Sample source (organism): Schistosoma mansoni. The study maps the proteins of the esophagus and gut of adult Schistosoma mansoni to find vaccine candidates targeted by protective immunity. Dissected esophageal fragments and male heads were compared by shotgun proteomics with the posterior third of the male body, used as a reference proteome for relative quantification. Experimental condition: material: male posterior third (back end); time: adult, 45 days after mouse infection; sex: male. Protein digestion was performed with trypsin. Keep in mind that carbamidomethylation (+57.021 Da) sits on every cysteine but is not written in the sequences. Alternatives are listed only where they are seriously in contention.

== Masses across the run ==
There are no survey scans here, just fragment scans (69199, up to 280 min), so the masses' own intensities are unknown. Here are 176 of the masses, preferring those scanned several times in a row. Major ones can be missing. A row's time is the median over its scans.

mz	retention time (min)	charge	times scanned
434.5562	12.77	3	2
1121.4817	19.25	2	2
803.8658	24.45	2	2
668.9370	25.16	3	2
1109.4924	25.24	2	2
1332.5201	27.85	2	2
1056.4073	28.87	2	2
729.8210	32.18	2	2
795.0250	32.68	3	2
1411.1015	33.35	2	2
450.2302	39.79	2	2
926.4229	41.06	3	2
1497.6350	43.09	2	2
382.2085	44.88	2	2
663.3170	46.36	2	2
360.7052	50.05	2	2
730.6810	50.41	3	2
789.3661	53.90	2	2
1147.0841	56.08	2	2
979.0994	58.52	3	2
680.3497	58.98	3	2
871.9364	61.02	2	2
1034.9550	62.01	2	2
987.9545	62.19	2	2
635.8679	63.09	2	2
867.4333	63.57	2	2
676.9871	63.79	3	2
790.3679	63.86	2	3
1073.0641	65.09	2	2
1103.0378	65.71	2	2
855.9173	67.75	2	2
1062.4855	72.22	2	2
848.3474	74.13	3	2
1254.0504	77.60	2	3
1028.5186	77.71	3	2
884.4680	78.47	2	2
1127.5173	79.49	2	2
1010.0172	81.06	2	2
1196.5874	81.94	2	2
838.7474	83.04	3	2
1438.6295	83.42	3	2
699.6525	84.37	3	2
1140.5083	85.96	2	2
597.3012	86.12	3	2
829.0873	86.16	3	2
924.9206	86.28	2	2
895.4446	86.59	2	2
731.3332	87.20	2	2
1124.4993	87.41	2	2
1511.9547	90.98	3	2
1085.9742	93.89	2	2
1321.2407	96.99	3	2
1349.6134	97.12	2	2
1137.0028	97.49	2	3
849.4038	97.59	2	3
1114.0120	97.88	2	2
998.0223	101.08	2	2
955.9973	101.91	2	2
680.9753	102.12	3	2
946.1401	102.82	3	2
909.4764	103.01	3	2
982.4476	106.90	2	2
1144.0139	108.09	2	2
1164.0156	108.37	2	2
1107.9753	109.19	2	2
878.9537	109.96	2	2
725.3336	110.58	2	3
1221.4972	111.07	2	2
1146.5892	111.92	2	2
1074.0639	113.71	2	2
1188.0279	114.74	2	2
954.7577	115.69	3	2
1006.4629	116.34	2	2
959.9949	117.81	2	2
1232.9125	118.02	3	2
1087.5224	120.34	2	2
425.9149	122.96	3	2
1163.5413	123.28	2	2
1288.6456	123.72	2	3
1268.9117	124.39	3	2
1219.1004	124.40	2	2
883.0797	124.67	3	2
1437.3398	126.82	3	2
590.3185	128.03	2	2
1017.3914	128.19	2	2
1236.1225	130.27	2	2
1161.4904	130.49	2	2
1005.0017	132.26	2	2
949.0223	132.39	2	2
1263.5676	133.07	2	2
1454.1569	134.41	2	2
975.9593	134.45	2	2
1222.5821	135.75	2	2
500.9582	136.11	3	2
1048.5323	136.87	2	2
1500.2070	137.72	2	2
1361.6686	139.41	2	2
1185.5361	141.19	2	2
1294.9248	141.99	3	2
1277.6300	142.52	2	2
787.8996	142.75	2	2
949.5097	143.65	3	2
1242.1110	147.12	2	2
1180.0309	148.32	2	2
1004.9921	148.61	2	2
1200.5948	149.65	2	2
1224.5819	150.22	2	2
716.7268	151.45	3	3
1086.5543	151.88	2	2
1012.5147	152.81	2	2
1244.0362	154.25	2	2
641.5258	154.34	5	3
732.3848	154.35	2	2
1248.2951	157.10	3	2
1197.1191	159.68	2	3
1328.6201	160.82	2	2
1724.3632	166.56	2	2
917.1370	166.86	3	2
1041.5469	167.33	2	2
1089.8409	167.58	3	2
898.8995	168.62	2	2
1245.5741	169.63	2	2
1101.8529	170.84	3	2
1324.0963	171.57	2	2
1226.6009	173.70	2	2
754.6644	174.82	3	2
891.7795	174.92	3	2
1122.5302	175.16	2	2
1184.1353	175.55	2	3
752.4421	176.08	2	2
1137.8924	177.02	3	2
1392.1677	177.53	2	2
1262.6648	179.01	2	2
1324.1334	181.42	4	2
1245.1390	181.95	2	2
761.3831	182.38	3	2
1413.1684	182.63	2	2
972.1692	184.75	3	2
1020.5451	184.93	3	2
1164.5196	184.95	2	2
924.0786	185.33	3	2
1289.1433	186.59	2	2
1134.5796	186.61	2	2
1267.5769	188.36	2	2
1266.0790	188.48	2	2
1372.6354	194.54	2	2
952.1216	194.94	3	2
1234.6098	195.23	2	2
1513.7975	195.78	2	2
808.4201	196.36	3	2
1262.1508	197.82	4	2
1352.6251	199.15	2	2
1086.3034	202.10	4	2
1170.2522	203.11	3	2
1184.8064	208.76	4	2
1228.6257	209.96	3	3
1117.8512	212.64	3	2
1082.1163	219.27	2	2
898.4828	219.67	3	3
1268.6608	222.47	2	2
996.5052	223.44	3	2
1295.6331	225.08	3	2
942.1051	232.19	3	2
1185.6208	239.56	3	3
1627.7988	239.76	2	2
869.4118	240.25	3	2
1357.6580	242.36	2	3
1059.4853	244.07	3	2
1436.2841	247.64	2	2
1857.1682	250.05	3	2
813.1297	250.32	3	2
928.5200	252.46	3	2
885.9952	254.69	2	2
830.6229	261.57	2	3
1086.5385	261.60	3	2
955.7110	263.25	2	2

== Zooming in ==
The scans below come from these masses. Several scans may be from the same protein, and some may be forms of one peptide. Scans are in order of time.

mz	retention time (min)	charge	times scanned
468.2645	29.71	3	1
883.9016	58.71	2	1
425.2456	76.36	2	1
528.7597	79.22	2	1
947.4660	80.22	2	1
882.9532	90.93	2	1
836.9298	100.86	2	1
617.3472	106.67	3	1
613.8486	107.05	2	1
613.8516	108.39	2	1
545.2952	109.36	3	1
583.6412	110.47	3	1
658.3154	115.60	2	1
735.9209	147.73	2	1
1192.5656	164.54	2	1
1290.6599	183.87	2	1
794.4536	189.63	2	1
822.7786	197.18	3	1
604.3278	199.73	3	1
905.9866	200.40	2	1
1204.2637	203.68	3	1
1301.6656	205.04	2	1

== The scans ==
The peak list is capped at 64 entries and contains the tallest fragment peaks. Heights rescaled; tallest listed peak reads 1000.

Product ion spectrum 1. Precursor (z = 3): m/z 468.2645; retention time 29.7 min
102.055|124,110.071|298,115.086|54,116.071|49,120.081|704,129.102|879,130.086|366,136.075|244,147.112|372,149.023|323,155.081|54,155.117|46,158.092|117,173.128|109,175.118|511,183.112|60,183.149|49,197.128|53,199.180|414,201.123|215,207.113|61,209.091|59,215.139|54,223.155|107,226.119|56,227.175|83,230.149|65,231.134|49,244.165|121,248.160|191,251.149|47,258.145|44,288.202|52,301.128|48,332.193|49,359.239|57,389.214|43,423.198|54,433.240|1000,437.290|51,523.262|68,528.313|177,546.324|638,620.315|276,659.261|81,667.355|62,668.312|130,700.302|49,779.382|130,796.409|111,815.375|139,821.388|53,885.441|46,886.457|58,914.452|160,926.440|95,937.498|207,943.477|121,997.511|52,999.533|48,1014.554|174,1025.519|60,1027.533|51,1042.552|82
Putative peptide: no reliable match

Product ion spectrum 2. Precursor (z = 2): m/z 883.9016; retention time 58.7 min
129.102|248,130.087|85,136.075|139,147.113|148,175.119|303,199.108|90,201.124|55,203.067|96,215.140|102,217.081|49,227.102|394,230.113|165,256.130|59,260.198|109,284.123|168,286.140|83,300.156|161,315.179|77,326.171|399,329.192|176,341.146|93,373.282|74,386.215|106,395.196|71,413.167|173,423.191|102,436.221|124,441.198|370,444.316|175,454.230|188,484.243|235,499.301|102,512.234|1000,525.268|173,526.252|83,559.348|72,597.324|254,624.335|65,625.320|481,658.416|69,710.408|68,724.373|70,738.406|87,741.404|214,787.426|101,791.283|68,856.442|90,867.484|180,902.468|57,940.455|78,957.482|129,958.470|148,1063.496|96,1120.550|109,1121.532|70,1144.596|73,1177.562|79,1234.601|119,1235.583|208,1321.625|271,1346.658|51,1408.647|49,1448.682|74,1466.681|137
Putative peptide: DSVGSSGGYTDNQLRPN (99%)
Source protein: Glycogen debranching enzyme (A0A3Q0KC14)
Peak identities:
129.102|248 "?",130.087|85 "?",136.075|139 "imm Y",147.113|148 "?",175.119|303 "?",199.108|90 "?",201.124|55 "?",203.067|96 "b2",215.140|102 "?",217.081|49 "?",227.102|394 "?",230.113|165 "y2",256.130|59 "?",260.198|109 "?",284.123|168 "b3-H2O",286.140|83 "?",300.156|161 "?",315.179|77 "?",326.171|399 "?",329.192|176 "?",341.146|93 "b4-H2O",373.282|74 "?",386.215|106 "y3",395.196|71 "?",413.167|173 "?",423.191|102 "?",436.221|124 "?",441.198|370 "?",444.316|175 "?",454.230|188 "?",484.243|235 "?",499.301|102 "y4",512.234|1000 "?",525.268|173 "?",526.252|83 "?",559.348|72 "?",597.324|254 "?",624.335|65 "?",625.320|481 "?",658.416|69 "?",710.408|68 "?",724.373|70 "y6-NH3",738.406|87 "?",741.404|214 "y6",787.426|101 "?",791.283|68 "?",856.442|90 "y7",867.484|180 "?",902.468|57 "?",940.455|78 "y8-NH3",957.482|129 "y8",958.470|148 "?",1063.496|96 "?",1120.550|109 "y9",1121.532|70 "?",1144.596|73 "?",1177.562|79 "y10",1234.601|119 "y11",1235.583|208 "?",1321.625|271 "y12",1346.658|51 "?",1408.647|49 "y13",1448.682|74 "?",1466.681|137 "?"

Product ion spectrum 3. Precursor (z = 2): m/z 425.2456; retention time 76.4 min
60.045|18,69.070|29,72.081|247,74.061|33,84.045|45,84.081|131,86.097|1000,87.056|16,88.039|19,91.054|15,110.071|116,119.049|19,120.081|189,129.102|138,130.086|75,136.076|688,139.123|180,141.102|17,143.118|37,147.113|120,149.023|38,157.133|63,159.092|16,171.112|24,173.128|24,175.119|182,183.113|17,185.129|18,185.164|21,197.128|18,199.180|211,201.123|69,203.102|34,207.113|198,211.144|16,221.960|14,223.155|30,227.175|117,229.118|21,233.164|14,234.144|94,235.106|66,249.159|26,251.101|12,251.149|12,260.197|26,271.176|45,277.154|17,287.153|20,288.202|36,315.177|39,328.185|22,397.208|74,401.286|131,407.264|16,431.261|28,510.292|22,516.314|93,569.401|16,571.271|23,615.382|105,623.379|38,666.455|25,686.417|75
Putative peptide: YAVDLLR (99%)
Source protein: Uncharacterized protein (A0A5K4F6N7)
Peak identities:
60.045|18 "?",69.070|29 "?",72.081|247 "imm V",74.061|33 "?",84.045|45 "?",84.081|131 "?",86.097|1000 "imm L/I",87.056|16 "?",88.039|19 "imm D",91.054|15 "?",110.071|116 "?",119.049|19 "?",120.081|189 "?",129.102|138 "?",130.086|75 "?",136.076|688 "imm Y",139.123|180 "?",141.102|17 "?",143.118|37 "internal AV-CO",147.113|120 "?",149.023|38 "?",157.133|63 "?",159.092|16 "?",171.112|24 "internal AV",173.128|24 "?",175.119|182 "y1",183.113|17 "?",185.129|18 "?",185.164|21 "?",197.128|18 "?",199.180|211 "internal LL-CO",201.123|69 "internal DL-CO",203.102|34 "?",207.113|198 "a2",211.144|16 "?",221.960|14 "?",223.155|30 "?",227.175|117 "internal LL",229.118|21 "internal DL",233.164|14 "?",234.144|94 "?",235.106|66 "b2",249.159|26 "?",251.101|12 "?",251.149|12 "?",260.197|26 "?",271.176|45 "y2-NH3",277.154|17 "?",287.153|20 "?",288.202|36 "y2",315.177|39 "?",328.185|22 "internal VDL",397.208|74 "?",401.286|131 "y3",407.264|16 "?",431.261|28 "?",510.292|22 "?",516.314|93 "y4",569.401|16 "?",571.271|23 "?",615.382|105 "y5",623.379|38 "?",666.455|25 "?",686.417|75 "y6"

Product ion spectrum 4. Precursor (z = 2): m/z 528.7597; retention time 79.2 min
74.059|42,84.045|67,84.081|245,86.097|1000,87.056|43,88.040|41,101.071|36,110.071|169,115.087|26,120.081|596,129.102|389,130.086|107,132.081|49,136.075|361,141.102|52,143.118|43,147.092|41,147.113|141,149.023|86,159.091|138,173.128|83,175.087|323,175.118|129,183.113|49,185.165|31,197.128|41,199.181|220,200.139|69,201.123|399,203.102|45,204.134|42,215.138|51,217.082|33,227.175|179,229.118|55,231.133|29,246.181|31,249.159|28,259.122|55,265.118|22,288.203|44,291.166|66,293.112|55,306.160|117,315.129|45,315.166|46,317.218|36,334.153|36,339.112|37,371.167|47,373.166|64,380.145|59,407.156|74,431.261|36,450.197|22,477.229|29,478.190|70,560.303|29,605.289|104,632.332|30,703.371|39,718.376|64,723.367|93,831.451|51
Putative peptide: FWYENAVK (99%)
Source protein: V-type proton ATPase subunit H (A0A5K4F3X0)
Peak identities:
74.059|42 "?",84.045|67 "imm E-H2O",84.081|245 "imm K-NH3",86.097|1000 "?",87.056|43 "imm N",88.040|41 "?",101.071|36 "?",110.071|169 "?",115.087|26 "?",120.081|596 "imm F",129.102|389 "y1-H2O",130.086|107 "y1-NH3",132.081|49 "?",136.075|361 "imm Y",141.102|52 "?",143.118|43 "?",147.092|41 "?",147.113|141 "y1",149.023|86 "?",159.091|138 "imm W",173.128|83 "?",175.087|323 "?",175.118|129 "?",183.113|49 "?",185.165|31 "?",197.128|41 "?",199.181|220 "?",200.139|69 "?",201.123|399 "?",203.102|45 "?",204.134|42 "?",215.138|51 "?",217.082|33 "?",227.175|179 "?",229.118|55 "?",231.133|29 "?",246.181|31 "y2",249.159|28 "?",259.122|55 "?",265.118|22 "?",288.203|44 "?",291.166|66 "?",293.112|55 "?",306.160|117 "a2",315.129|45 "internal ENA",315.166|46 "?",317.218|36 "y3",334.153|36 "b2",339.112|37 "?",371.167|47 "?",373.166|64 "?",380.145|59 "?",407.156|74 "internal YEN",431.261|36 "y4",450.197|22 "?",477.229|29 "?",478.190|70 "internal YENA",560.303|29 "y5",605.289|104 "?",632.332|30 "?",703.371|39 "?",718.376|64 "?",723.367|93 "y6",831.451|51 "?"

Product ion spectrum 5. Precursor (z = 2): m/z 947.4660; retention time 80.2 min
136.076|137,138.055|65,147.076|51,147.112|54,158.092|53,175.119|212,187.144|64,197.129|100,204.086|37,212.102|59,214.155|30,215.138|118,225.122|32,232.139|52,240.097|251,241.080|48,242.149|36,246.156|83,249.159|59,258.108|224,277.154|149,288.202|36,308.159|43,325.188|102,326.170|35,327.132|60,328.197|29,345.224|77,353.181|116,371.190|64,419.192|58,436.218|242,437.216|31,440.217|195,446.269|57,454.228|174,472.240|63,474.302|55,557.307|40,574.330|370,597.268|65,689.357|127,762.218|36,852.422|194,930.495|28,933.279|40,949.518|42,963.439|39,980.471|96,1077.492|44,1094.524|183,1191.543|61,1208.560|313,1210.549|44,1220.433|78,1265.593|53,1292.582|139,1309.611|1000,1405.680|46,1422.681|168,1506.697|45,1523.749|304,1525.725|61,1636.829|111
Putative peptide: EQLTITNNQYDQTVAR (99%)
Source protein: V-type proton ATPase subunit H (A0A5K4F3X0)
Peak identities:
136.076|137 "imm Y",138.055|65 "?",147.076|51 "?",147.112|54 "?",158.092|53 "y1-NH3",175.119|212 "y1",187.144|64 "internal LT-CO",197.129|100 "internal LT-H2O",204.086|37 "?",212.102|59 "?",214.155|30 "internal QL-CO",215.138|118 "internal LT",225.122|32 "?",232.139|52 "?",240.097|251 "b2-H2O",241.080|48 "b2-NH3",242.149|36 "internal QL",246.156|83 "y2",249.159|59 "?",258.108|224 "b2",277.154|149 "?",288.202|36 "?",308.159|43 "?",325.188|102 "?",326.170|35 "?",327.132|60 "?",328.197|29 "y3-NH3",345.224|77 "y3",353.181|116 "b3-H2O",371.190|64 "b3",419.192|58 "?",436.218|242 "?",437.216|31 "?",440.217|195 "?",446.269|57 "y4",454.228|174 "b4-H2O",472.240|63 "b4",474.302|55 "?",557.307|40 "y5-NH3",574.330|370 "y5",597.268|65 "?",689.357|127 "y6",762.218|36 "?",852.422|194 "y7",930.495|28 "?",933.279|40 "?",949.518|42 "?",963.439|39 "?",980.471|96 "y8",1077.492|44 "y9-NH3",1094.524|183 "y9",1191.543|61 "y10-NH3",1208.560|313 "y10",1210.549|44 "?",1220.433|78 "?",1265.593|53 "?",1292.582|139 "y11-NH3",1309.611|1000 "y11",1405.680|46 "y12-NH3",1422.681|168 "y12",1506.697|45 "?",1523.749|304 "y13",1525.725|61 "?",1636.829|111 "y14"

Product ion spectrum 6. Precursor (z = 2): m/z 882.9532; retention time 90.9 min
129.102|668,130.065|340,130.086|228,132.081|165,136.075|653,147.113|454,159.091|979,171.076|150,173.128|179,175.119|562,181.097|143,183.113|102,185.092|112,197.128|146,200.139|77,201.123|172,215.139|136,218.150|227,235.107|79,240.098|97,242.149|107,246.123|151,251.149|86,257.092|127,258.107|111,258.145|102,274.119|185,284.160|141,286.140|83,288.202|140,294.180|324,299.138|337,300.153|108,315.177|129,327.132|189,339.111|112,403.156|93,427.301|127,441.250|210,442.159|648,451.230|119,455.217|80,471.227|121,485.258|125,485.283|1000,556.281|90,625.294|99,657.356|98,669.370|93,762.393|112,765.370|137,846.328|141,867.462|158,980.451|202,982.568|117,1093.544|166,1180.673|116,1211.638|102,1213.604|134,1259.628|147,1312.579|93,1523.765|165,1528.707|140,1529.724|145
Putative peptide: QLVM(+15.99)ALLQHDDPNVR (90%)
Source protein: V-type proton ATPase subunit H (A0A5K4F3X0)
Peak identities:
129.102|668 "?",130.065|340 "?",130.086|228 "?",132.081|165 "?",136.075|653 "?",147.113|454 "?",159.091|979 "?",171.076|150 "?",173.128|179 "?",175.119|562 "y1",181.097|143 "?",183.113|102 "?",185.092|112 "?",197.128|146 "?",200.139|77 "?",201.123|172 "?",215.139|136 "?",218.150|227 "?",235.107|79 "?",240.098|97 "?",242.149|107 "b2",246.123|151 "?",251.149|86 "?",257.092|127 "?",258.107|111 "?",258.145|102 "?",274.119|185 "?",284.160|141 "?",286.140|83 "?",288.202|140 "?",294.180|324 "?",299.138|337 "?",300.153|108 "?",315.177|129 "?",327.132|189 "?",339.111|112 "?",403.156|93 "?",427.301|127 "?",441.250|210 "?",442.159|648 "?",451.230|119 "?",455.217|80 "?",471.227|121 "b4-NH3",485.258|125 "?",485.283|1000 "y4",556.281|90 "?",625.294|99 "?",657.356|98 "?",669.370|93 "?",762.393|112 "y13^2+",765.370|137 "?",846.328|141 "?",867.462|158 "?",980.451|202 "y8",982.568|117 "?",1093.544|166 "y9",1180.673|116 "?",1211.638|102 "?",1213.604|134 "?",1259.628|147 "?",1312.579|93 "?",1523.765|165 "y13",1528.707|140 "?",1529.724|145 "?"

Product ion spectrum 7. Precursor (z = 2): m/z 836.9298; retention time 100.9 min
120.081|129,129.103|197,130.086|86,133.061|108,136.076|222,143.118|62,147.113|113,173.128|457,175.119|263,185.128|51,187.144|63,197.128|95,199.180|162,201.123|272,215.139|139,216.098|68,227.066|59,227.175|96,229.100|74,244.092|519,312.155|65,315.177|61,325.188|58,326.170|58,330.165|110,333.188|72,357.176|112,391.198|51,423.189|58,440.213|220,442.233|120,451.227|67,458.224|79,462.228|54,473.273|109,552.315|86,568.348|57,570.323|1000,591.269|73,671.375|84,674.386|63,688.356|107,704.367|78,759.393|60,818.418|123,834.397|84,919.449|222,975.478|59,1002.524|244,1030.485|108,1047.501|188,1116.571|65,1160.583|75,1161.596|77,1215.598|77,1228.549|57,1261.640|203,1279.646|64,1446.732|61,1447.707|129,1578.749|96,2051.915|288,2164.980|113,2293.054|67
Putative peptide: DQLTVNPSFTPPGATK (99%)
Source protein: Glycogen debranching enzyme (A0A3Q0KC14)
Peak identities:
120.081|129 "imm F",129.103|197 "y1-H2O",130.086|86 "y1-NH3",133.061|108 "?",136.076|222 "?",143.118|62 "?",147.113|113 "y1",173.128|457 "?",175.119|263 "?",185.128|51 "?",187.144|63 "?",197.128|95 "?",199.180|162 "?",201.123|272 "?",215.139|139 "?",216.098|68 "a2",227.066|59 "b2-NH3",227.175|96 "?",229.100|74 "?",244.092|519 "b2",312.155|65 "?",315.177|61 "?",325.188|58 "?",326.170|58 "?",330.165|110 "?",333.188|72 "?",357.176|112 "b3",391.198|51 "?",423.189|58 "?",440.213|220 "b4-H2O",442.233|120 "?",451.227|67 "?",458.224|79 "b4",462.228|54 "?",473.273|109 "y5",552.315|86 "y6-H2O",568.348|57 "?",570.323|1000 "y6",591.269|73 "?",671.375|84 "y7",674.386|63 "?",688.356|107 "?",704.367|78 "?",759.393|60 "?",818.418|123 "?",834.397|84 "?",919.449|222 "?",975.478|59 "?",1002.524|244 "y10",1030.485|108 "?",1047.501|188 "?",1116.571|65 "y11",1160.583|75 "?",1161.596|77 "?",1215.598|77 "?",1228.549|57 "?",1261.640|203 "?",1279.646|64 "?",1446.732|61 "?",1447.707|129 "?",1578.749|96 "?",2051.915|288 "?",2164.980|113 "?",2293.054|67 "?"

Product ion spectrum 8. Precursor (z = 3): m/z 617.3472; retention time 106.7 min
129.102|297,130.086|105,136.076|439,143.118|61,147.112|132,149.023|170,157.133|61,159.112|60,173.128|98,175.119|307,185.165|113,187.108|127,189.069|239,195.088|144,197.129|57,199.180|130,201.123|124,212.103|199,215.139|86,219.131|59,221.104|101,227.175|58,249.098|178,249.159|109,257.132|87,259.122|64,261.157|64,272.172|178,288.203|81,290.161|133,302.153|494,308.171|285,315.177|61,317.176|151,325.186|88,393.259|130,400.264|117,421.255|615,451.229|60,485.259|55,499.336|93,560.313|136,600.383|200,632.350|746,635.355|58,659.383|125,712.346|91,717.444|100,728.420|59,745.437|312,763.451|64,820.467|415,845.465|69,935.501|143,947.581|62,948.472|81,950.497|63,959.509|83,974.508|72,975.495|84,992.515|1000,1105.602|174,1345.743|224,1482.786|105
Putative peptide: HGLIPNLIGDGYTVKPR (99%)
Source protein: Glycogen debranching enzyme (A0A3Q0KC14)
Peak identities:
129.102|297 "?",130.086|105 "?",136.076|439 "imm Y",143.118|61 "?",147.112|132 "?",149.023|170 "?",157.133|61 "?",159.112|60 "?",173.128|98 "internal TV-CO",175.119|307 "y1",185.165|113 "?",187.108|127 "?",189.069|239 "?",195.088|144 "b2",197.129|57 "?",199.180|130 "internal LI-CO",201.123|124 "internal TV",212.103|199 "internal PN",215.139|86 "?",219.131|59 "?",221.104|101 "?",227.175|58 "internal LI",249.098|178 "?",249.159|109 "?",257.132|87 "?",259.122|64 "?",261.157|64 "?",272.172|178 "y2",288.203|81 "?",290.161|133 "b3-H2O",302.153|494 "?",308.171|285 "b3",315.177|61 "?",317.176|151 "?",325.186|88 "internal IPN",393.259|130 "a4",400.264|117 "y3",421.255|615 "b4",451.229|60 "?",485.259|55 "?",499.336|93 "y4",560.313|136 "?",600.383|200 "y5",632.350|746 "b6",635.355|58 "?",659.383|125 "?",712.346|91 "?",717.444|100 "a7",728.420|59 "?",745.437|312 "b7",763.451|64 "y6",820.467|415 "y7",845.465|69 "?",935.501|143 "y8",947.581|62 "?",948.472|81 "?",950.497|63 "?",959.509|83 "?",974.508|72 "y9-H2O",975.495|84 "y9-NH3",992.515|1000 "y9",1105.602|174 "y10",1345.743|224 "?",1482.786|105 "?"

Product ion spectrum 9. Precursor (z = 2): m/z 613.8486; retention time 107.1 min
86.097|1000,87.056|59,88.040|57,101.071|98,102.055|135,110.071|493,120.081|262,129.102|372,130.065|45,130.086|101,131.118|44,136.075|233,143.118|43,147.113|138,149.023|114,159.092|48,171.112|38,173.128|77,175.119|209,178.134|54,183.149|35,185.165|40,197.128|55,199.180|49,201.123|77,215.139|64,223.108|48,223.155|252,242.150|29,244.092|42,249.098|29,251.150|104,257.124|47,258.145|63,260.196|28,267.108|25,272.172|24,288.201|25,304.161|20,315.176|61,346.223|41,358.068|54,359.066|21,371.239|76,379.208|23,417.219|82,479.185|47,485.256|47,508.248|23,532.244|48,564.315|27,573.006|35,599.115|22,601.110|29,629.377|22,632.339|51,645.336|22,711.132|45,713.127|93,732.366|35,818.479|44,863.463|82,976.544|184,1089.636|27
Putative peptide: HIIGIEFIER (99%)
Source protein: Glycogen debranching enzyme (A0A3Q0KC14)
Peak identities:
86.097|1000 "imm L/I",87.056|59 "?",88.040|57 "?",101.071|98 "?",102.055|135 "imm E",110.071|493 "imm H",120.081|262 "imm F",129.102|372 "?",130.065|45 "?",130.086|101 "?",131.118|44 "?",136.075|233 "?",143.118|43 "internal IG-CO",147.113|138 "?",149.023|114 "?",159.092|48 "?",171.112|38 "internal IG",173.128|77 "?",175.119|209 "y1",178.134|54 "?",183.149|35 "?",185.165|40 "?",197.128|55 "?",199.180|49 "?",201.123|77 "?",215.139|64 "?",223.108|48 "?",223.155|252 "a2",242.150|29 "?",244.092|42 "?",249.098|29 "?",251.150|104 "b2",257.124|47 "?",258.145|63 "?",260.196|28 "?",267.108|25 "?",272.172|24 "?",288.201|25 "?",304.161|20 "y2",315.176|61 "?",346.223|41 "b3-H2O",358.068|54 "?",359.066|21 "?",371.239|76 "?",379.208|23 "?",417.219|82 "?",479.185|47 "?",485.256|47 "?",508.248|23 "?",532.244|48 "?",564.315|27 "y4",573.006|35 "?",599.115|22 "?",601.110|29 "?",629.377|22 "?",632.339|51 "?",645.336|22 "?",711.132|45 "?",713.127|93 "?",732.366|35 "?",818.479|44 "?",863.463|82 "y7",976.544|184 "y8",1089.636|27 "y9"

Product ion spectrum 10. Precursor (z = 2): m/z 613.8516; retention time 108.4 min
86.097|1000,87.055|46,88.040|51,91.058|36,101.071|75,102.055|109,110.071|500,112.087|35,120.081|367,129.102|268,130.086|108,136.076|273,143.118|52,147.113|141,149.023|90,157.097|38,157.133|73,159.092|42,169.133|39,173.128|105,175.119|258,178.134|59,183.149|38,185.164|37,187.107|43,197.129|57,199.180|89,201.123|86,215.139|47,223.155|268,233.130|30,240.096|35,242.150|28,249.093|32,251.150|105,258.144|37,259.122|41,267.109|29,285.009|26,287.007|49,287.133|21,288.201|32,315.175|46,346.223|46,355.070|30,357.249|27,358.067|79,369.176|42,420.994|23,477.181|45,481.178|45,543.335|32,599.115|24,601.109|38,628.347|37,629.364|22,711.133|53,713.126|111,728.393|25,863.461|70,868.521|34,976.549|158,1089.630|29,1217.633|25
Same precursor as scan 9. Recurring here: that scan's b2, y1, y7, y8 and y9.
Putative peptide: HIIGIEFIER (90%)
Source protein: Glycogen debranching enzyme (A0A3Q0KC14)
Peak identities:
86.097|1000 "imm L/I",87.055|46 "?",88.040|51 "?",91.058|36 "?",101.071|75 "?",102.055|109 "imm E",110.071|500 "imm H",112.087|35 "imm R-NH3",120.081|367 "imm F",129.102|268 "?",130.086|108 "?",136.076|273 "?",143.118|52 "?",147.113|141 "?",149.023|90 "?",157.097|38 "?",157.133|73 "?",159.092|42 "?",169.133|39 "?",173.128|105 "?",175.119|258 "y1",178.134|59 "?",183.149|38 "?",185.164|37 "?",187.107|43 "?",197.129|57 "?",199.180|89 "?",201.123|86 "?",215.139|47 "?",223.155|268 "a2",233.130|30 "?",240.096|35 "?",242.150|28 "?",249.093|32 "?",251.150|105 "b2",258.144|37 "?",259.122|41 "?",267.109|29 "?",285.009|26 "?",287.007|49 "?",287.133|21 "y2-NH3",288.201|32 "?",315.175|46 "?",346.223|46 "b3-H2O",355.070|30 "?",357.249|27 "?",358.067|79 "?",369.176|42 "?",420.994|23 "?",477.181|45 "?",481.178|45 "?",543.335|32 "?",599.115|24 "?",601.109|38 "?",628.347|37 "?",629.364|22 "?",711.133|53 "?",713.126|111 "?",728.393|25 "?",863.461|70 "y7",868.521|34 "?",976.549|158 "y8",1089.630|29 "y9",1217.633|25 "?"

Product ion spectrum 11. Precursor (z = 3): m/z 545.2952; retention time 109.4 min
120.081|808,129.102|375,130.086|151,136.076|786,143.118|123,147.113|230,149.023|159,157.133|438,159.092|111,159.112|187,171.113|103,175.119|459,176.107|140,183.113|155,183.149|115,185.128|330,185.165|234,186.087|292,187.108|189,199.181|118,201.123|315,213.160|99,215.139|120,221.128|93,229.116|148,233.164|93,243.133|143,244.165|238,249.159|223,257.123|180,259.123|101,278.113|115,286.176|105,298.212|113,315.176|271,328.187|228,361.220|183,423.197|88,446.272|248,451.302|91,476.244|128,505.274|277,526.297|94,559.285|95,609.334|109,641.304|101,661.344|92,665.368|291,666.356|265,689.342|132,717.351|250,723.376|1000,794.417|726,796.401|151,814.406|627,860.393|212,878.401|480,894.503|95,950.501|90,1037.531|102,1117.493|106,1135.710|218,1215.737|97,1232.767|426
Putative peptide: NAAVGLASGVAGGYLASR (99%)
Source protein: PH domain-containing protein (G4VMK5)
Peak identities:
120.081|808 "?",129.102|375 "?",130.086|151 "?",136.076|786 "imm Y",143.118|123 "?",147.113|230 "?",149.023|159 "?",157.133|438 "?",159.092|111 "?",159.112|187 "?",171.113|103 "?",175.119|459 "y1",176.107|140 "?",183.113|155 "?",183.149|115 "?",185.128|330 "?",185.165|234 "?",186.087|292 "b2",187.108|189 "?",199.181|118 "?",201.123|315 "?",213.160|99 "?",215.139|120 "?",221.128|93 "?",229.116|148 "?",233.164|93 "?",243.133|143 "?",244.165|238 "?",249.159|223 "?",257.123|180 "b3",259.123|101 "?",278.113|115 "internal GGY",286.176|105 "?",298.212|113 "?",315.176|271 "y3-H2O",328.187|228 "?",361.220|183 "?",423.197|88 "?",446.272|248 "y4",451.302|91 "?",476.244|128 "?",505.274|277 "?",526.297|94 "b6",559.285|95 "?",609.334|109 "y5",641.304|101 "?",661.344|92 "?",665.368|291 "?",666.356|265 "y6",689.342|132 "?",717.351|250 "?",723.376|1000 "y7",794.417|726 "y8",796.401|151 "?",814.406|627 "?",860.393|212 "?",878.401|480 "?",894.503|95 "?",950.501|90 "y10",1037.531|102 "y11",1117.493|106 "?",1135.710|218 "?",1215.737|97 "?",1232.767|426 "?"
Further peaks fit a co-eluting peptide: AILVDLEPGTM(+15.99)DSVR/3 at m/z 544.62, with 185.128 b2; 298.212 b3; 361.220 y3; 476.244 y4; 878.401 y8

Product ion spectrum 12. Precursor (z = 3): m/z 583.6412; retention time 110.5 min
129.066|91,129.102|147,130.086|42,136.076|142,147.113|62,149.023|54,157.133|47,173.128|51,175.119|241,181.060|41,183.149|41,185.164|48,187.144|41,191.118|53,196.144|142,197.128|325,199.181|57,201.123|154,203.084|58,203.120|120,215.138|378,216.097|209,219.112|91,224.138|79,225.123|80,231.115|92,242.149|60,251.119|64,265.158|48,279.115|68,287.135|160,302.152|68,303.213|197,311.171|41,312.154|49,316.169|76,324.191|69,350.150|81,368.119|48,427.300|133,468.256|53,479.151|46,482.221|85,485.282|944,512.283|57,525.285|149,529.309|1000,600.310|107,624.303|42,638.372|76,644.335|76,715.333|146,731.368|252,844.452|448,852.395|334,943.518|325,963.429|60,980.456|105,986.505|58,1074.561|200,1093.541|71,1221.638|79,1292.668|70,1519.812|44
Relative to scan 6, the neutral mass is about 15.99 Da lighter. Recurring here: that scan's b2, y1, y4, y8 and y9.
Putative peptide: QLVMALLQHDDPNVR (99%)
Source protein: V-type proton ATPase subunit H (A0A5K4F3X0)
Peak identities:
129.066|91 "?",129.102|147 "?",130.086|42 "?",136.076|142 "?",147.113|62 "?",149.023|54 "?",157.133|47 "?",173.128|51 "?",175.119|241 "y1",181.060|41 "?",183.149|41 "?",185.164|48 "?",187.144|41 "?",191.118|53 "?",196.144|142 "?",197.128|325 "?",199.181|57 "?",201.123|154 "?",203.084|58 "?",203.120|120 "?",215.138|378 "?",216.097|209 "?",219.112|91 "?",224.138|79 "b2-H2O",225.123|80 "b2-NH3",231.115|92 "?",242.149|60 "b2",251.119|64 "?",265.158|48 "?",279.115|68 "?",287.135|160 "?",302.152|68 "internal VMA",303.213|197 "?",311.171|41 "internal PNV",312.154|49 "?",316.169|76 "internal MAL",324.191|69 "b3-NH3",350.150|81 "?",368.119|48 "internal HDD",427.300|133 "?",468.256|53 "y4-NH3",479.151|46 "?",482.221|85 "y8-NH3^2+",485.282|944 "y4",512.283|57 "?",525.285|149 "b5-H2O",529.309|1000 "?",600.310|107 "y5",624.303|42 "b11-NH3^2+",638.372|76 "b6-H2O",644.335|76 "?",715.333|146 "y6",731.368|252 "?",844.452|448 "?",852.395|334 "y7",943.518|325 "?",963.429|60 "y8-NH3",980.456|105 "y8",986.505|58 "?",1074.561|200 "?",1093.541|71 "y9",1221.638|79 "?",1292.668|70 "?",1519.812|44 "?"
Further peaks fit a co-eluting peptide: EISQAFMVLSDPEKR/3 at m/z 583.97, with 303.213 y2; 529.309 y4; 644.335 y5; 731.368 y6; 844.452 y7; 943.518 y8; 1074.561 y9; 1292.668 y11

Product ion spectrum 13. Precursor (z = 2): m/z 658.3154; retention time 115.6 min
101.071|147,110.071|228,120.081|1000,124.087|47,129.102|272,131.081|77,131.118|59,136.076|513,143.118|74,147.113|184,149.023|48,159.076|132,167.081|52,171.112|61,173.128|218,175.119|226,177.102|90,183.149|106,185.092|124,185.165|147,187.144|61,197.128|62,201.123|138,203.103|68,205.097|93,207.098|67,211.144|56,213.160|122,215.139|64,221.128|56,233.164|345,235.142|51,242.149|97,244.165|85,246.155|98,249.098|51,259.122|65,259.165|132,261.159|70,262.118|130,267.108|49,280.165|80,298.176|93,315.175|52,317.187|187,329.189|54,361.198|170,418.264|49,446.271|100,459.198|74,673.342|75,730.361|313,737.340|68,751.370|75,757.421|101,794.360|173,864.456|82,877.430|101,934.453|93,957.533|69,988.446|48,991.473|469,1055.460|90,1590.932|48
Putative peptide: LFGGFGGGFM(+15.99)GPR (90%)
Source protein: PH domain-containing protein (G4VMK5)
Peak identities:
101.071|147 "?",110.071|228 "?",120.081|1000 "imm F",124.087|47 "?",129.102|272 "?",131.081|77 "?",131.118|59 "?",136.076|513 "?",143.118|74 "?",147.113|184 "?",149.023|48 "?",159.076|132 "?",167.081|52 "?",171.112|61 "?",173.128|218 "?",175.119|226 "y1",177.102|90 "?",183.149|106 "?",185.092|124 "?",185.165|147 "?",187.144|61 "?",197.128|62 "?",201.123|138 "?",203.103|68 "?",205.097|93 "?",207.098|67 "?",211.144|56 "?",213.160|122 "?",215.139|64 "?",221.128|56 "?",233.164|345 "a2",235.142|51 "?",242.149|97 "?",244.165|85 "?",246.155|98 "?",249.098|51 "?",259.122|65 "?",259.165|132 "?",261.159|70 "b2",262.118|130 "internal FGG",267.108|49 "?",280.165|80 "?",298.176|93 "?",315.175|52 "?",317.187|187 "?",329.189|54 "y3",361.198|170 "?",418.264|49 "?",446.271|100 "?",459.198|74 "y4-NH3",673.342|75 "y7-CH4SO",730.361|313 "y8-CH4SO",737.340|68 "y7",751.370|75 "?",757.421|101 "?",794.360|173 "y8",864.456|82 "?",877.430|101 "y9-CH4SO",934.453|93 "y10-CH4SO",957.533|69 "?",988.446|48 "?",991.473|469 "y11-CH4SO",1055.460|90 "?",1590.932|48 "?"

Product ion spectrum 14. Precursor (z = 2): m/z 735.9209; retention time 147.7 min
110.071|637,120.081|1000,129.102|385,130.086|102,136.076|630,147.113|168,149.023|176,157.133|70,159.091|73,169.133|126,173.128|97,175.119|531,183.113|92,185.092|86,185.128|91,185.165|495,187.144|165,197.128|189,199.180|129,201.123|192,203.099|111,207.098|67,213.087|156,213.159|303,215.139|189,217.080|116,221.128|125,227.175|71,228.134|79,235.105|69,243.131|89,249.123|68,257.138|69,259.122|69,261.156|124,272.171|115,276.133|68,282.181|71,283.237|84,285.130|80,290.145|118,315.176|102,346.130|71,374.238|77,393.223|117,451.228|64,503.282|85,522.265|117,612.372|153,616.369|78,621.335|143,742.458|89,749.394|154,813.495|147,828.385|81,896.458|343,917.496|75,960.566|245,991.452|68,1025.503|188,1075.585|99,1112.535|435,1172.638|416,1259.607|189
Putative peptide: VLLGNMNLLELNK (90%)
Source protein: Glycogen debranching enzyme (A0A3Q0KC14)
Peak identities:
110.071|637 "?",120.081|1000 "?",129.102|385 "y1-H2O",130.086|102 "y1-NH3",136.076|630 "?",147.113|168 "y1",149.023|176 "?",157.133|70 "?",159.091|73 "?",169.133|126 "?",173.128|97 "?",175.119|531 "?",183.113|92 "?",185.092|86 "?",185.128|91 "?",185.165|495 "a2",187.144|165 "?",197.128|189 "?",199.180|129 "?",201.123|192 "?",203.099|111 "?",207.098|67 "?",213.087|156 "?",213.159|303 "b2",215.139|189 "?",217.080|116 "?",221.128|125 "?",227.175|71 "?",228.134|79 "?",235.105|69 "?",243.131|89 "?",249.123|68 "?",257.138|69 "?",259.122|69 "?",261.156|124 "y2",272.171|115 "?",276.133|68 "?",282.181|71 "?",283.237|84 "?",285.130|80 "?",290.145|118 "?",315.176|102 "?",346.130|71 "?",374.238|77 "y3",393.223|117 "?",451.228|64 "?",503.282|85 "y4",522.265|117 "?",612.372|153 "?",616.369|78 "y5",621.335|143 "y11-NH3^2+",742.458|89 "?",749.394|154 "?",813.495|147 "?",828.385|81 "?",896.458|343 "?",917.496|75 "?",960.566|245 "?",991.452|68 "?",1025.503|188 "?",1075.585|99 "?",1112.535|435 "?",1172.638|416 "?",1259.607|189 "?"

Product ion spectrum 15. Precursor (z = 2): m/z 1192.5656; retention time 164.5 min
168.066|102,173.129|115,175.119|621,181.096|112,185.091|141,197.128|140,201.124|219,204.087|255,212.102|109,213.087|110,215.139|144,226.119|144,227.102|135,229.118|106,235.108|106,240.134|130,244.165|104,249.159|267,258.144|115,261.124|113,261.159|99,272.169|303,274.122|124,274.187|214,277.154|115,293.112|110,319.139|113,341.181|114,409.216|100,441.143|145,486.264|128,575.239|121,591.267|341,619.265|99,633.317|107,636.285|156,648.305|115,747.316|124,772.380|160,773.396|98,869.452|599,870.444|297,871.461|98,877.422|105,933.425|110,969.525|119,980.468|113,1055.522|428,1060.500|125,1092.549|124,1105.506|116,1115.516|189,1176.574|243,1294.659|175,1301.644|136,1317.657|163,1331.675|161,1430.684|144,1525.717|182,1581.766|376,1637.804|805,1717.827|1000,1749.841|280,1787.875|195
Putative peptide: GFNYHQGPEWLWPTGYYLR (90%)
Source protein: Glycogen debranching enzyme (A0A3Q0KC14)
Peak identities:
168.066|102 "?",173.129|115 "?",175.119|621 "y1",181.096|112 "?",185.091|141 "?",197.128|140 "?",201.124|219 "?",204.087|255 "?",212.102|109 "?",213.087|110 "?",215.139|144 "?",226.119|144 "?",227.102|135 "?",229.118|106 "?",235.108|106 "?",240.134|130 "?",244.165|104 "?",249.159|267 "?",258.144|115 "?",261.124|113 "?",261.159|99 "?",272.169|303 "?",274.122|124 "?",274.187|214 "?",277.154|115 "?",293.112|110 "?",319.139|113 "b3",341.181|114 "?",409.216|100 "?",441.143|145 "?",486.264|128 "?",575.239|121 "?",591.267|341 "a5",619.265|99 "b5",633.317|107 "?",636.285|156 "?",648.305|115 "?",747.316|124 "b6",772.380|160 "?",773.396|98 "?",869.452|599 "y7",870.444|297 "?",871.461|98 "?",877.422|105 "?",933.425|110 "?",969.525|119 "?",980.468|113 "?",1055.522|428 "y8",1060.500|125 "?",1092.549|124 "?",1105.506|116 "b18^2+",1115.516|189 "?",1176.574|243 "?",1294.659|175 "?",1301.644|136 "?",1317.657|163 "?",1331.675|161 "?",1430.684|144 "?",1525.717|182 "?",1581.766|376 "?",1637.804|805 "y13",1717.827|1000 "?",1749.841|280 "?",1787.875|195 "?"

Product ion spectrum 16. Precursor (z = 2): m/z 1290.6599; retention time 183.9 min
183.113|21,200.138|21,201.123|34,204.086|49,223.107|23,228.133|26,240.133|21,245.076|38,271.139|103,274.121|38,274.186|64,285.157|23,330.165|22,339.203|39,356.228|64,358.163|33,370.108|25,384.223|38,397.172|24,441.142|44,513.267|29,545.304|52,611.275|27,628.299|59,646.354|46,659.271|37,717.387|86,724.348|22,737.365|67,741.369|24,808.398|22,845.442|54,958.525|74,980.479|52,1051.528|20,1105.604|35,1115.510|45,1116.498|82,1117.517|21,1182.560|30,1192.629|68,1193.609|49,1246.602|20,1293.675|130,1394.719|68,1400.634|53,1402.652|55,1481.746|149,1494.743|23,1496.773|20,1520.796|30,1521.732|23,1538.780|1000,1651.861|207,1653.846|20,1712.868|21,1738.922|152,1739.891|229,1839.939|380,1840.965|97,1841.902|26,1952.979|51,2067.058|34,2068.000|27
Putative peptide: VGNIEDITSIGSTTSFLQATAAEVR (99%)
Source protein: V-type proton ATPase subunit H (A0A5K4F3X0)
Peak identities:
183.113|21 "internal SI-H2O",200.138|21 "internal NI-CO",201.123|34 "internal SI",204.086|49 "?",223.107|23 "?",228.133|26 "internal NI",240.133|21 "?",245.076|38 "internal ED",271.139|103 "b3",274.121|38 "?",274.186|64 "y2",285.157|23 "internal GNI",330.165|22 "internal DIT",339.203|39 "?",356.228|64 "a4",358.163|33 "?",370.108|25 "?",384.223|38 "b4",397.172|24 "?",441.142|44 "?",513.267|29 "b5",545.304|52 "y5",611.275|27 "b6-NH3",628.299|59 "b6",646.354|46 "y6",659.271|37 "?",717.387|86 "y7",724.348|22 "b7-NH3",737.365|67 "?",741.369|24 "b7",808.398|22 "?",845.442|54 "y8",958.525|74 "y9",980.479|52 "?",1051.528|20 "?",1105.604|35 "y10",1115.510|45 "?",1116.498|82 "?",1117.517|21 "?",1182.560|30 "?",1192.629|68 "y11",1193.609|49 "?",1246.602|20 "?",1293.675|130 "y12",1394.719|68 "y13",1400.634|53 "?",1402.652|55 "?",1481.746|149 "y14",1494.743|23 "?",1496.773|20 "?",1520.796|30 "y15-H2O",1521.732|23 "y15-NH3",1538.780|1000 "y15",1651.861|207 "y16",1653.846|20 "?",1712.868|21 "?",1738.922|152 "y17",1739.891|229 "?",1839.939|380 "y18",1840.965|97 "?",1841.902|26 "?",1952.979|51 "?",2067.058|34 "?",2068.000|27 "?"

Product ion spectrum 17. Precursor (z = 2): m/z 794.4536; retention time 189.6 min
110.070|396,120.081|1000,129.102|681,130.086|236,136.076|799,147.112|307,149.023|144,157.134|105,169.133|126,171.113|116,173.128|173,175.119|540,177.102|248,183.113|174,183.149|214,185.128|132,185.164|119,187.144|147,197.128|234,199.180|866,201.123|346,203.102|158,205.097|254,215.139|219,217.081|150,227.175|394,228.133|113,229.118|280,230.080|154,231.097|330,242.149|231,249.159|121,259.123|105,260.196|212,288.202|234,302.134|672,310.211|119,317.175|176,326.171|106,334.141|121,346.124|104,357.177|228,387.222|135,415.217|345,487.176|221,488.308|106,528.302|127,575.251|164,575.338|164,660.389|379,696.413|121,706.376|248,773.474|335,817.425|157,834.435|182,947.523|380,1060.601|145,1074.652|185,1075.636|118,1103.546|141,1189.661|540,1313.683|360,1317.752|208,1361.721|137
Putative peptide: LITEAIIQMSDILK (99%)
Source protein: Glycogen debranching enzyme (A0A3Q0KC14)
Peak identities:
110.070|396 "?",120.081|1000 "?",129.102|681 "y1-H2O",130.086|236 "y1-NH3",136.076|799 "?",147.112|307 "y1",149.023|144 "?",157.134|105 "?",169.133|126 "?",171.113|116 "?",173.128|173 "?",175.119|540 "?",177.102|248 "?",183.113|174 "?",183.149|214 "?",185.128|132 "?",185.164|119 "?",187.144|147 "?",197.128|234 "?",199.180|866 "a2",201.123|346 "?",203.102|158 "?",205.097|254 "?",215.139|219 "?",217.081|150 "?",227.175|394 "b2",228.133|113 "?",229.118|280 "?",230.080|154 "?",231.097|330 "?",242.149|231 "?",249.159|121 "?",259.123|105 "?",260.196|212 "y2",288.202|234 "?",302.134|672 "internal TEA",310.211|119 "b3-H2O",317.175|176 "?",326.171|106 "?",334.141|121 "?",346.124|104 "?",357.177|228 "?",387.222|135 "?",415.217|345 "internal ITEA",487.176|221 "?",488.308|106 "y4",528.302|127 "b5",575.251|164 "?",575.338|164 "y5",660.389|379 "?",696.413|121 "?",706.376|248 "y6",773.474|335 "?",817.425|157 "?",834.435|182 "y7",947.523|380 "y8",1060.601|145 "y9",1074.652|185 "?",1075.636|118 "?",1103.546|141 "?",1189.661|540 "?",1313.683|360 "?",1317.752|208 "?",1361.721|137 "y12"
Further peaks fit a co-eluting peptide: LDQLSEESYKDSTLIMQLLR/3 at m/z 794.75, with 175.119 y1; 229.118 b2; 288.202 y2; 357.177 b3; 660.389 y5; 1189.661 y10; 1317.752 y11

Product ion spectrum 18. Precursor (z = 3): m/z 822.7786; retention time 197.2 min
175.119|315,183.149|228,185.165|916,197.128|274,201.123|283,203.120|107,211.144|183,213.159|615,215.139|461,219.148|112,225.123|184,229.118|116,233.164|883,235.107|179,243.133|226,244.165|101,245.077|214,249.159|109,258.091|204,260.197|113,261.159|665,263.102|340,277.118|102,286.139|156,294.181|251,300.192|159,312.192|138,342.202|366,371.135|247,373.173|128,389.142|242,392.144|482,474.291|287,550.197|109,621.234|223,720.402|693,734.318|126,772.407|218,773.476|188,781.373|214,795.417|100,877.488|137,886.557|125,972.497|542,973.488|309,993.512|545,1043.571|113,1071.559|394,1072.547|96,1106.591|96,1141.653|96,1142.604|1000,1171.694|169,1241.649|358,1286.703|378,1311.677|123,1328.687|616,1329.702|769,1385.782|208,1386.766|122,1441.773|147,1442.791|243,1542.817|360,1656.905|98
Putative peptide: LVELGSDPLTLSVAVHDIGEFVR (99%)
Source protein: V-type proton ATPase subunit H (A0A5K4F3X0)
Peak identities:
175.119|315 "y1",183.149|228 "?",185.165|916 "a2",197.128|274 "?",201.123|283 "?",203.120|107 "?",211.144|183 "?",213.159|615 "b2",215.139|461 "?",219.148|112 "?",225.123|184 "?",229.118|116 "?",233.164|883 "?",235.107|179 "?",243.133|226 "?",244.165|101 "?",245.077|214 "?",249.159|109 "?",258.091|204 "?",260.197|113 "?",261.159|665 "?",263.102|340 "?",277.118|102 "?",286.139|156 "internal DIG",294.181|251 "internal PLT-H2O",300.192|159 "internal LSV",312.192|138 "internal PLT",342.202|366 "b3",371.135|247 "?",373.173|128 "internal LGSD",389.142|242 "?",392.144|482 "?",474.291|287 "?",550.197|109 "?",621.234|223 "?",720.402|693 "y6",734.318|126 "?",772.407|218 "?",773.476|188 "?",781.373|214 "?",795.417|100 "?",877.488|137 "?",886.557|125 "?",972.497|542 "y8",973.488|309 "?",993.512|545 "?",1043.571|113 "?",1071.559|394 "y9",1072.547|96 "?",1106.591|96 "?",1141.653|96 "?",1142.604|1000 "y10",1171.694|169 "?",1241.649|358 "y11",1286.703|378 "?",1311.677|123 "y12-NH3",1328.687|616 "y12",1329.702|769 "?",1385.782|208 "?",1386.766|122 "?",1441.773|147 "y13",1442.791|243 "?",1542.817|360 "y14",1656.905|98 "?"
Further peaks fit a co-eluting peptide: IFVDDGLLSLVVLDK/2 at m/z 823.48, with 261.159 b2; 474.291 y4; 773.476 y7; 886.557 y8; 1171.694 y11; 1385.782 y13

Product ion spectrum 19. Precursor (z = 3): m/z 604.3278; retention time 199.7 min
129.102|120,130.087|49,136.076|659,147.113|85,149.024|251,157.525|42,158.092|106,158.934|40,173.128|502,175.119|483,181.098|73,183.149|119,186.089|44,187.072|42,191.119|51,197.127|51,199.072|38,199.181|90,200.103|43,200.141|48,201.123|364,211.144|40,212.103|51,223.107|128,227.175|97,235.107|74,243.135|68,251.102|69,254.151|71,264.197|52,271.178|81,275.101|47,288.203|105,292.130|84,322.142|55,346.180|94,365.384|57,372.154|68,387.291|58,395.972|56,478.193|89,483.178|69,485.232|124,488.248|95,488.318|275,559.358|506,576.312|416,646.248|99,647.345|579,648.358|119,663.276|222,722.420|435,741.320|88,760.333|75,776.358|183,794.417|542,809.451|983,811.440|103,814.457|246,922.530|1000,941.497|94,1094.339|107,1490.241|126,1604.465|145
Putative peptide: YQDAANIILSYASLLR (99%)
Source protein: Glycogen debranching enzyme (A0A3Q0KC14)
Peak identities:
129.102|120 "?",130.087|49 "?",136.076|659 "imm Y",147.113|85 "?",149.024|251 "?",157.525|42 "?",158.092|106 "y1-NH3",158.934|40 "?",173.128|502 "internal LS-CO",175.119|483 "y1",181.098|73 "?",183.149|119 "?",186.089|44 "internal AN",187.072|42 "internal DA",191.119|51 "?",197.127|51 "?",199.072|38 "?",199.181|90 "internal II-CO",200.103|43 "?",200.141|48 "?",201.123|364 "internal LS",211.144|40 "?",212.103|51 "?",223.107|128 "internal SY-CO",227.175|97 "internal II",235.107|74 "internal YA",243.135|68 "?",251.102|69 "internal SY",254.151|71 "?",264.197|52 "?",271.178|81 "y2-NH3",275.101|47 "b2-NH3",288.203|105 "y2",292.130|84 "b2",322.142|55 "internal SYA",346.180|94 "?",365.384|57 "?",372.154|68 "internal DAAN",387.291|58 "?",395.972|56 "?",478.193|89 "b4",483.178|69 "?",485.232|124 "?",488.248|95 "?",488.318|275 "y4",559.358|506 "y5",576.312|416 "?",646.248|99 "b6-NH3",647.345|579 "?",648.358|119 "?",663.276|222 "b6",722.420|435 "y6",741.320|88 "?",760.333|75 "?",776.358|183 "b7",794.417|542 "?",809.451|983 "y7",811.440|103 "?",814.457|246 "?",922.530|1000 "y8",941.497|94 "?",1094.339|107 "?",1490.241|126 "?",1604.465|145 "?"

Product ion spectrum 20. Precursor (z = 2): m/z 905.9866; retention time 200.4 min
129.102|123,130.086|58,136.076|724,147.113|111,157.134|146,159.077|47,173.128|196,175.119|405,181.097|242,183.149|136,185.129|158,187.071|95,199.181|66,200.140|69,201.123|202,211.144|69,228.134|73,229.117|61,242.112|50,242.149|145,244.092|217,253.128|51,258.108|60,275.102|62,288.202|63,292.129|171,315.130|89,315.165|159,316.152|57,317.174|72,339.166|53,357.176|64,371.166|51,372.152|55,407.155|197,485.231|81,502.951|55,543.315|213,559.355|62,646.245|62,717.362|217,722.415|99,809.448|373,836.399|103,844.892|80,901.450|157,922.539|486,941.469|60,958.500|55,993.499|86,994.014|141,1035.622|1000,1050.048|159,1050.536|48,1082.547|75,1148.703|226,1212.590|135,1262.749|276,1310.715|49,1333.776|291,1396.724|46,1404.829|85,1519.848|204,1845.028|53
The same neutral mass as scan 19, at another charge. Shared peaks include that scan's b2, y1, y2, y5, y6, y7 and y8.
Putative peptide: YQDAANIILSYASLLR (99%)
Source protein: Glycogen debranching enzyme (A0A3Q0KC14)
Peak identities:
129.102|123 "?",130.086|58 "?",136.076|724 "imm Y",147.113|111 "?",157.134|146 "?",159.077|47 "internal AS",173.128|196 "internal LS-CO",175.119|405 "y1",181.097|242 "?",183.149|136 "?",185.129|158 "?",187.071|95 "internal DA",199.181|66 "?",200.140|69 "internal NI-CO",201.123|202 "internal LS",211.144|69 "?",228.134|73 "internal NI",229.117|61 "?",242.112|50 "?",242.149|145 "?",244.092|217 "internal QD",253.128|51 "?",258.108|60 "internal DAA",275.102|62 "b2-NH3",288.202|63 "y2",292.129|171 "b2",315.130|89 "internal QDA",315.165|159 "?",316.152|57 "?",317.174|72 "?",339.166|53 "?",357.176|64 "?",371.166|51 "?",372.152|55 "internal DAAN",407.155|197 "b3",485.231|81 "?",502.951|55 "?",543.315|213 "?",559.355|62 "y5",646.245|62 "b6-NH3",717.362|217 "?",722.415|99 "y6",809.448|373 "y7",836.399|103 "?",844.892|80 "?",901.450|157 "?",922.539|486 "y8",941.469|60 "?",958.500|55 "?",993.499|86 "?",994.014|141 "?",1035.622|1000 "y9",1050.048|159 "?",1050.536|48 "?",1082.547|75 "?",1148.703|226 "y10",1212.590|135 "?",1262.749|276 "y11",1310.715|49 "?",1333.776|291 "y12",1396.724|46 "?",1404.829|85 "y13",1519.848|204 "y14",1845.028|53 "?"

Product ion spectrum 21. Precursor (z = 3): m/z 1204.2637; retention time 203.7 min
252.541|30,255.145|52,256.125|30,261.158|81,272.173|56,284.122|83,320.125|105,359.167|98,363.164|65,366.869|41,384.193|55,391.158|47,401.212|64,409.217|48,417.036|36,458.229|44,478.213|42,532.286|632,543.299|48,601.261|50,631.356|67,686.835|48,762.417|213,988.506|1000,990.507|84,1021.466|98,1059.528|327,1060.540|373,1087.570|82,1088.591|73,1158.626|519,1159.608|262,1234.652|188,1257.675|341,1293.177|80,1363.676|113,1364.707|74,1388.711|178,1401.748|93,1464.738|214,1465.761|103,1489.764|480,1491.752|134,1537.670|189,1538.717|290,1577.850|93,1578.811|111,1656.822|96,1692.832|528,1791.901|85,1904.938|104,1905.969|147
Putative peptide: DSVGSSGGYTDNQLRPNFLITMVVAPELFTPER (90%)
Source protein: Glycogen debranching enzyme (A0A3Q0KC14)
Peak identities:
252.541|30 "?",255.145|52 "?",256.125|30 "?",261.158|81 "internal FL",272.173|56 "?",284.122|83 "b3-H2O",320.125|105 "?",359.167|98 "internal PNF",363.164|65 "?",366.869|41 "?",384.193|55 "y3-NH3",391.158|47 "?",401.212|64 "y3",409.217|48 "?",417.036|36 "?",458.229|44 "?",478.213|42 "?",532.286|632 "?",543.299|48 "?",601.261|50 "?",631.356|67 "?",686.835|48 "?",762.417|213 "y6",988.506|1000 "y8",990.507|84 "?",1021.466|98 "?",1059.528|327 "y9",1060.540|373 "y9 isotope",1087.570|82 "?",1088.591|73 "?",1158.626|519 "y10",1159.608|262 "?",1234.652|188 "?",1257.675|341 "y11",1293.177|80 "y22^2+",1363.676|113 "?",1364.707|74 "?",1388.711|178 "y12",1401.748|93 "?",1464.738|214 "?",1465.761|103 "?",1489.764|480 "y13",1491.752|134 "?",1537.670|189 "b15",1538.717|290 "?",1577.850|93 "?",1578.811|111 "?",1656.822|96 "?",1692.832|528 "?",1791.901|85 "?",1904.938|104 "?",1905.969|147 "?"

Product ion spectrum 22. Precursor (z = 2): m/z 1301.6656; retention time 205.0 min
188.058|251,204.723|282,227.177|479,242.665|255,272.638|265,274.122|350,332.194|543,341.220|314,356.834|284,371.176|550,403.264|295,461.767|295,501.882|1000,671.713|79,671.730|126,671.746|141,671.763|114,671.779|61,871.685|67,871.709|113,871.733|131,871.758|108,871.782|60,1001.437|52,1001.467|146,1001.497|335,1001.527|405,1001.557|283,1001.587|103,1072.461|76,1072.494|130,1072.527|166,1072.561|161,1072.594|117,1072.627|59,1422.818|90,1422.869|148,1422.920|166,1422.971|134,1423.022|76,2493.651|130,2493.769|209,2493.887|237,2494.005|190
Putative peptide: unassigned

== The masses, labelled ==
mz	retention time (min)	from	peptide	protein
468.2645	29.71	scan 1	unknown	-
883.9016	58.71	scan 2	DSVGSSGGYTDNQLRPN	Glycogen debranching enzyme (A0A3Q0KC14)
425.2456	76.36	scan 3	YAVDLLR	Uncharacterized protein (A0A5K4F6N7)
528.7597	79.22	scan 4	FWYENAVK	V-type proton ATPase subunit H (A0A5K4F3X0)
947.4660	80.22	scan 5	EQLTITNNQYDQTVAR	V-type proton ATPase subunit H (A0A5K4F3X0)
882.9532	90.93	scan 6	QLVM(+15.99)ALLQHDDPNVR	V-type proton ATPase subunit H (A0A5K4F3X0)
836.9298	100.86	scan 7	DQLTVNPSFTPPGATK	Glycogen debranching enzyme (A0A3Q0KC14)
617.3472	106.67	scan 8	HGLIPNLIGDGYTVKPR	Glycogen debranching enzyme (A0A3Q0KC14)
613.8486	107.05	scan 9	HIIGIEFIER	Glycogen debranching enzyme (A0A3Q0KC14)
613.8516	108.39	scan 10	HIIGIEFIER	Glycogen debranching enzyme (A0A3Q0KC14)
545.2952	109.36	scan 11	NAAVGLASGVAGGYLASR	PH domain-containing protein (G4VMK5)
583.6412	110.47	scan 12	QLVMALLQHDDPNVR	V-type proton ATPase subunit H (A0A5K4F3X0)
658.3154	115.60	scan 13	LFGGFGGGFM(+15.99)GPR	PH domain-containing protein (G4VMK5)
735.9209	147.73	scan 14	VLLGNMNLLELNK	Glycogen debranching enzyme (A0A3Q0KC14)
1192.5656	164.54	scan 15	GFNYHQGPEWLWPTGYYLR	Glycogen debranching enzyme (A0A3Q0KC14)
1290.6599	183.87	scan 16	VGNIEDITSIGSTTSFLQATAAEVR	V-type proton ATPase subunit H (A0A5K4F3X0)
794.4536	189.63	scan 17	LITEAIIQMSDILK	Glycogen debranching enzyme (A0A3Q0KC14)
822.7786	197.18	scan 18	LVELGSDPLTLSVAVHDIGEFVR	V-type proton ATPase subunit H (A0A5K4F3X0)
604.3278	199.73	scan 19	YQDAANIILSYASLLR	Glycogen debranching enzyme (A0A3Q0KC14)
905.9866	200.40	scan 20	YQDAANIILSYASLLR	Glycogen debranching enzyme (A0A3Q0KC14)
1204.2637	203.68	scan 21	DSVGSSGGYTDNQLRPNFLITMVVAPELFTPER	Glycogen debranching enzyme (A0A3Q0KC14)
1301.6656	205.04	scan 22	unknown	-

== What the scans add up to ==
- Scans 2, 7, 8, 9, 10, 14, 15, 17, 19, 20 and 21: 9 peptides of Glycogen debranching enzyme (A0A3Q0KC14). These scans cover residues 202-217, 943-955, 1035-1048, 1207-1239, 1321-1330, 1471-1503 and 1549-1567 of its 1652 residues.
- Scans 4, 5, 6, 12, 16 and 18: 5 peptides of V-type proton ATPase subunit H (A0A5K4F3X0). These scans cover residues 8-32, 175-190, 365-372, 387-409 and 425-439 of its 477 residues.
- Scans 11 and 13: 2 peptides of PH domain-containing protein (G4VMK5). These scans cover residues 240-270 of its 284 residues.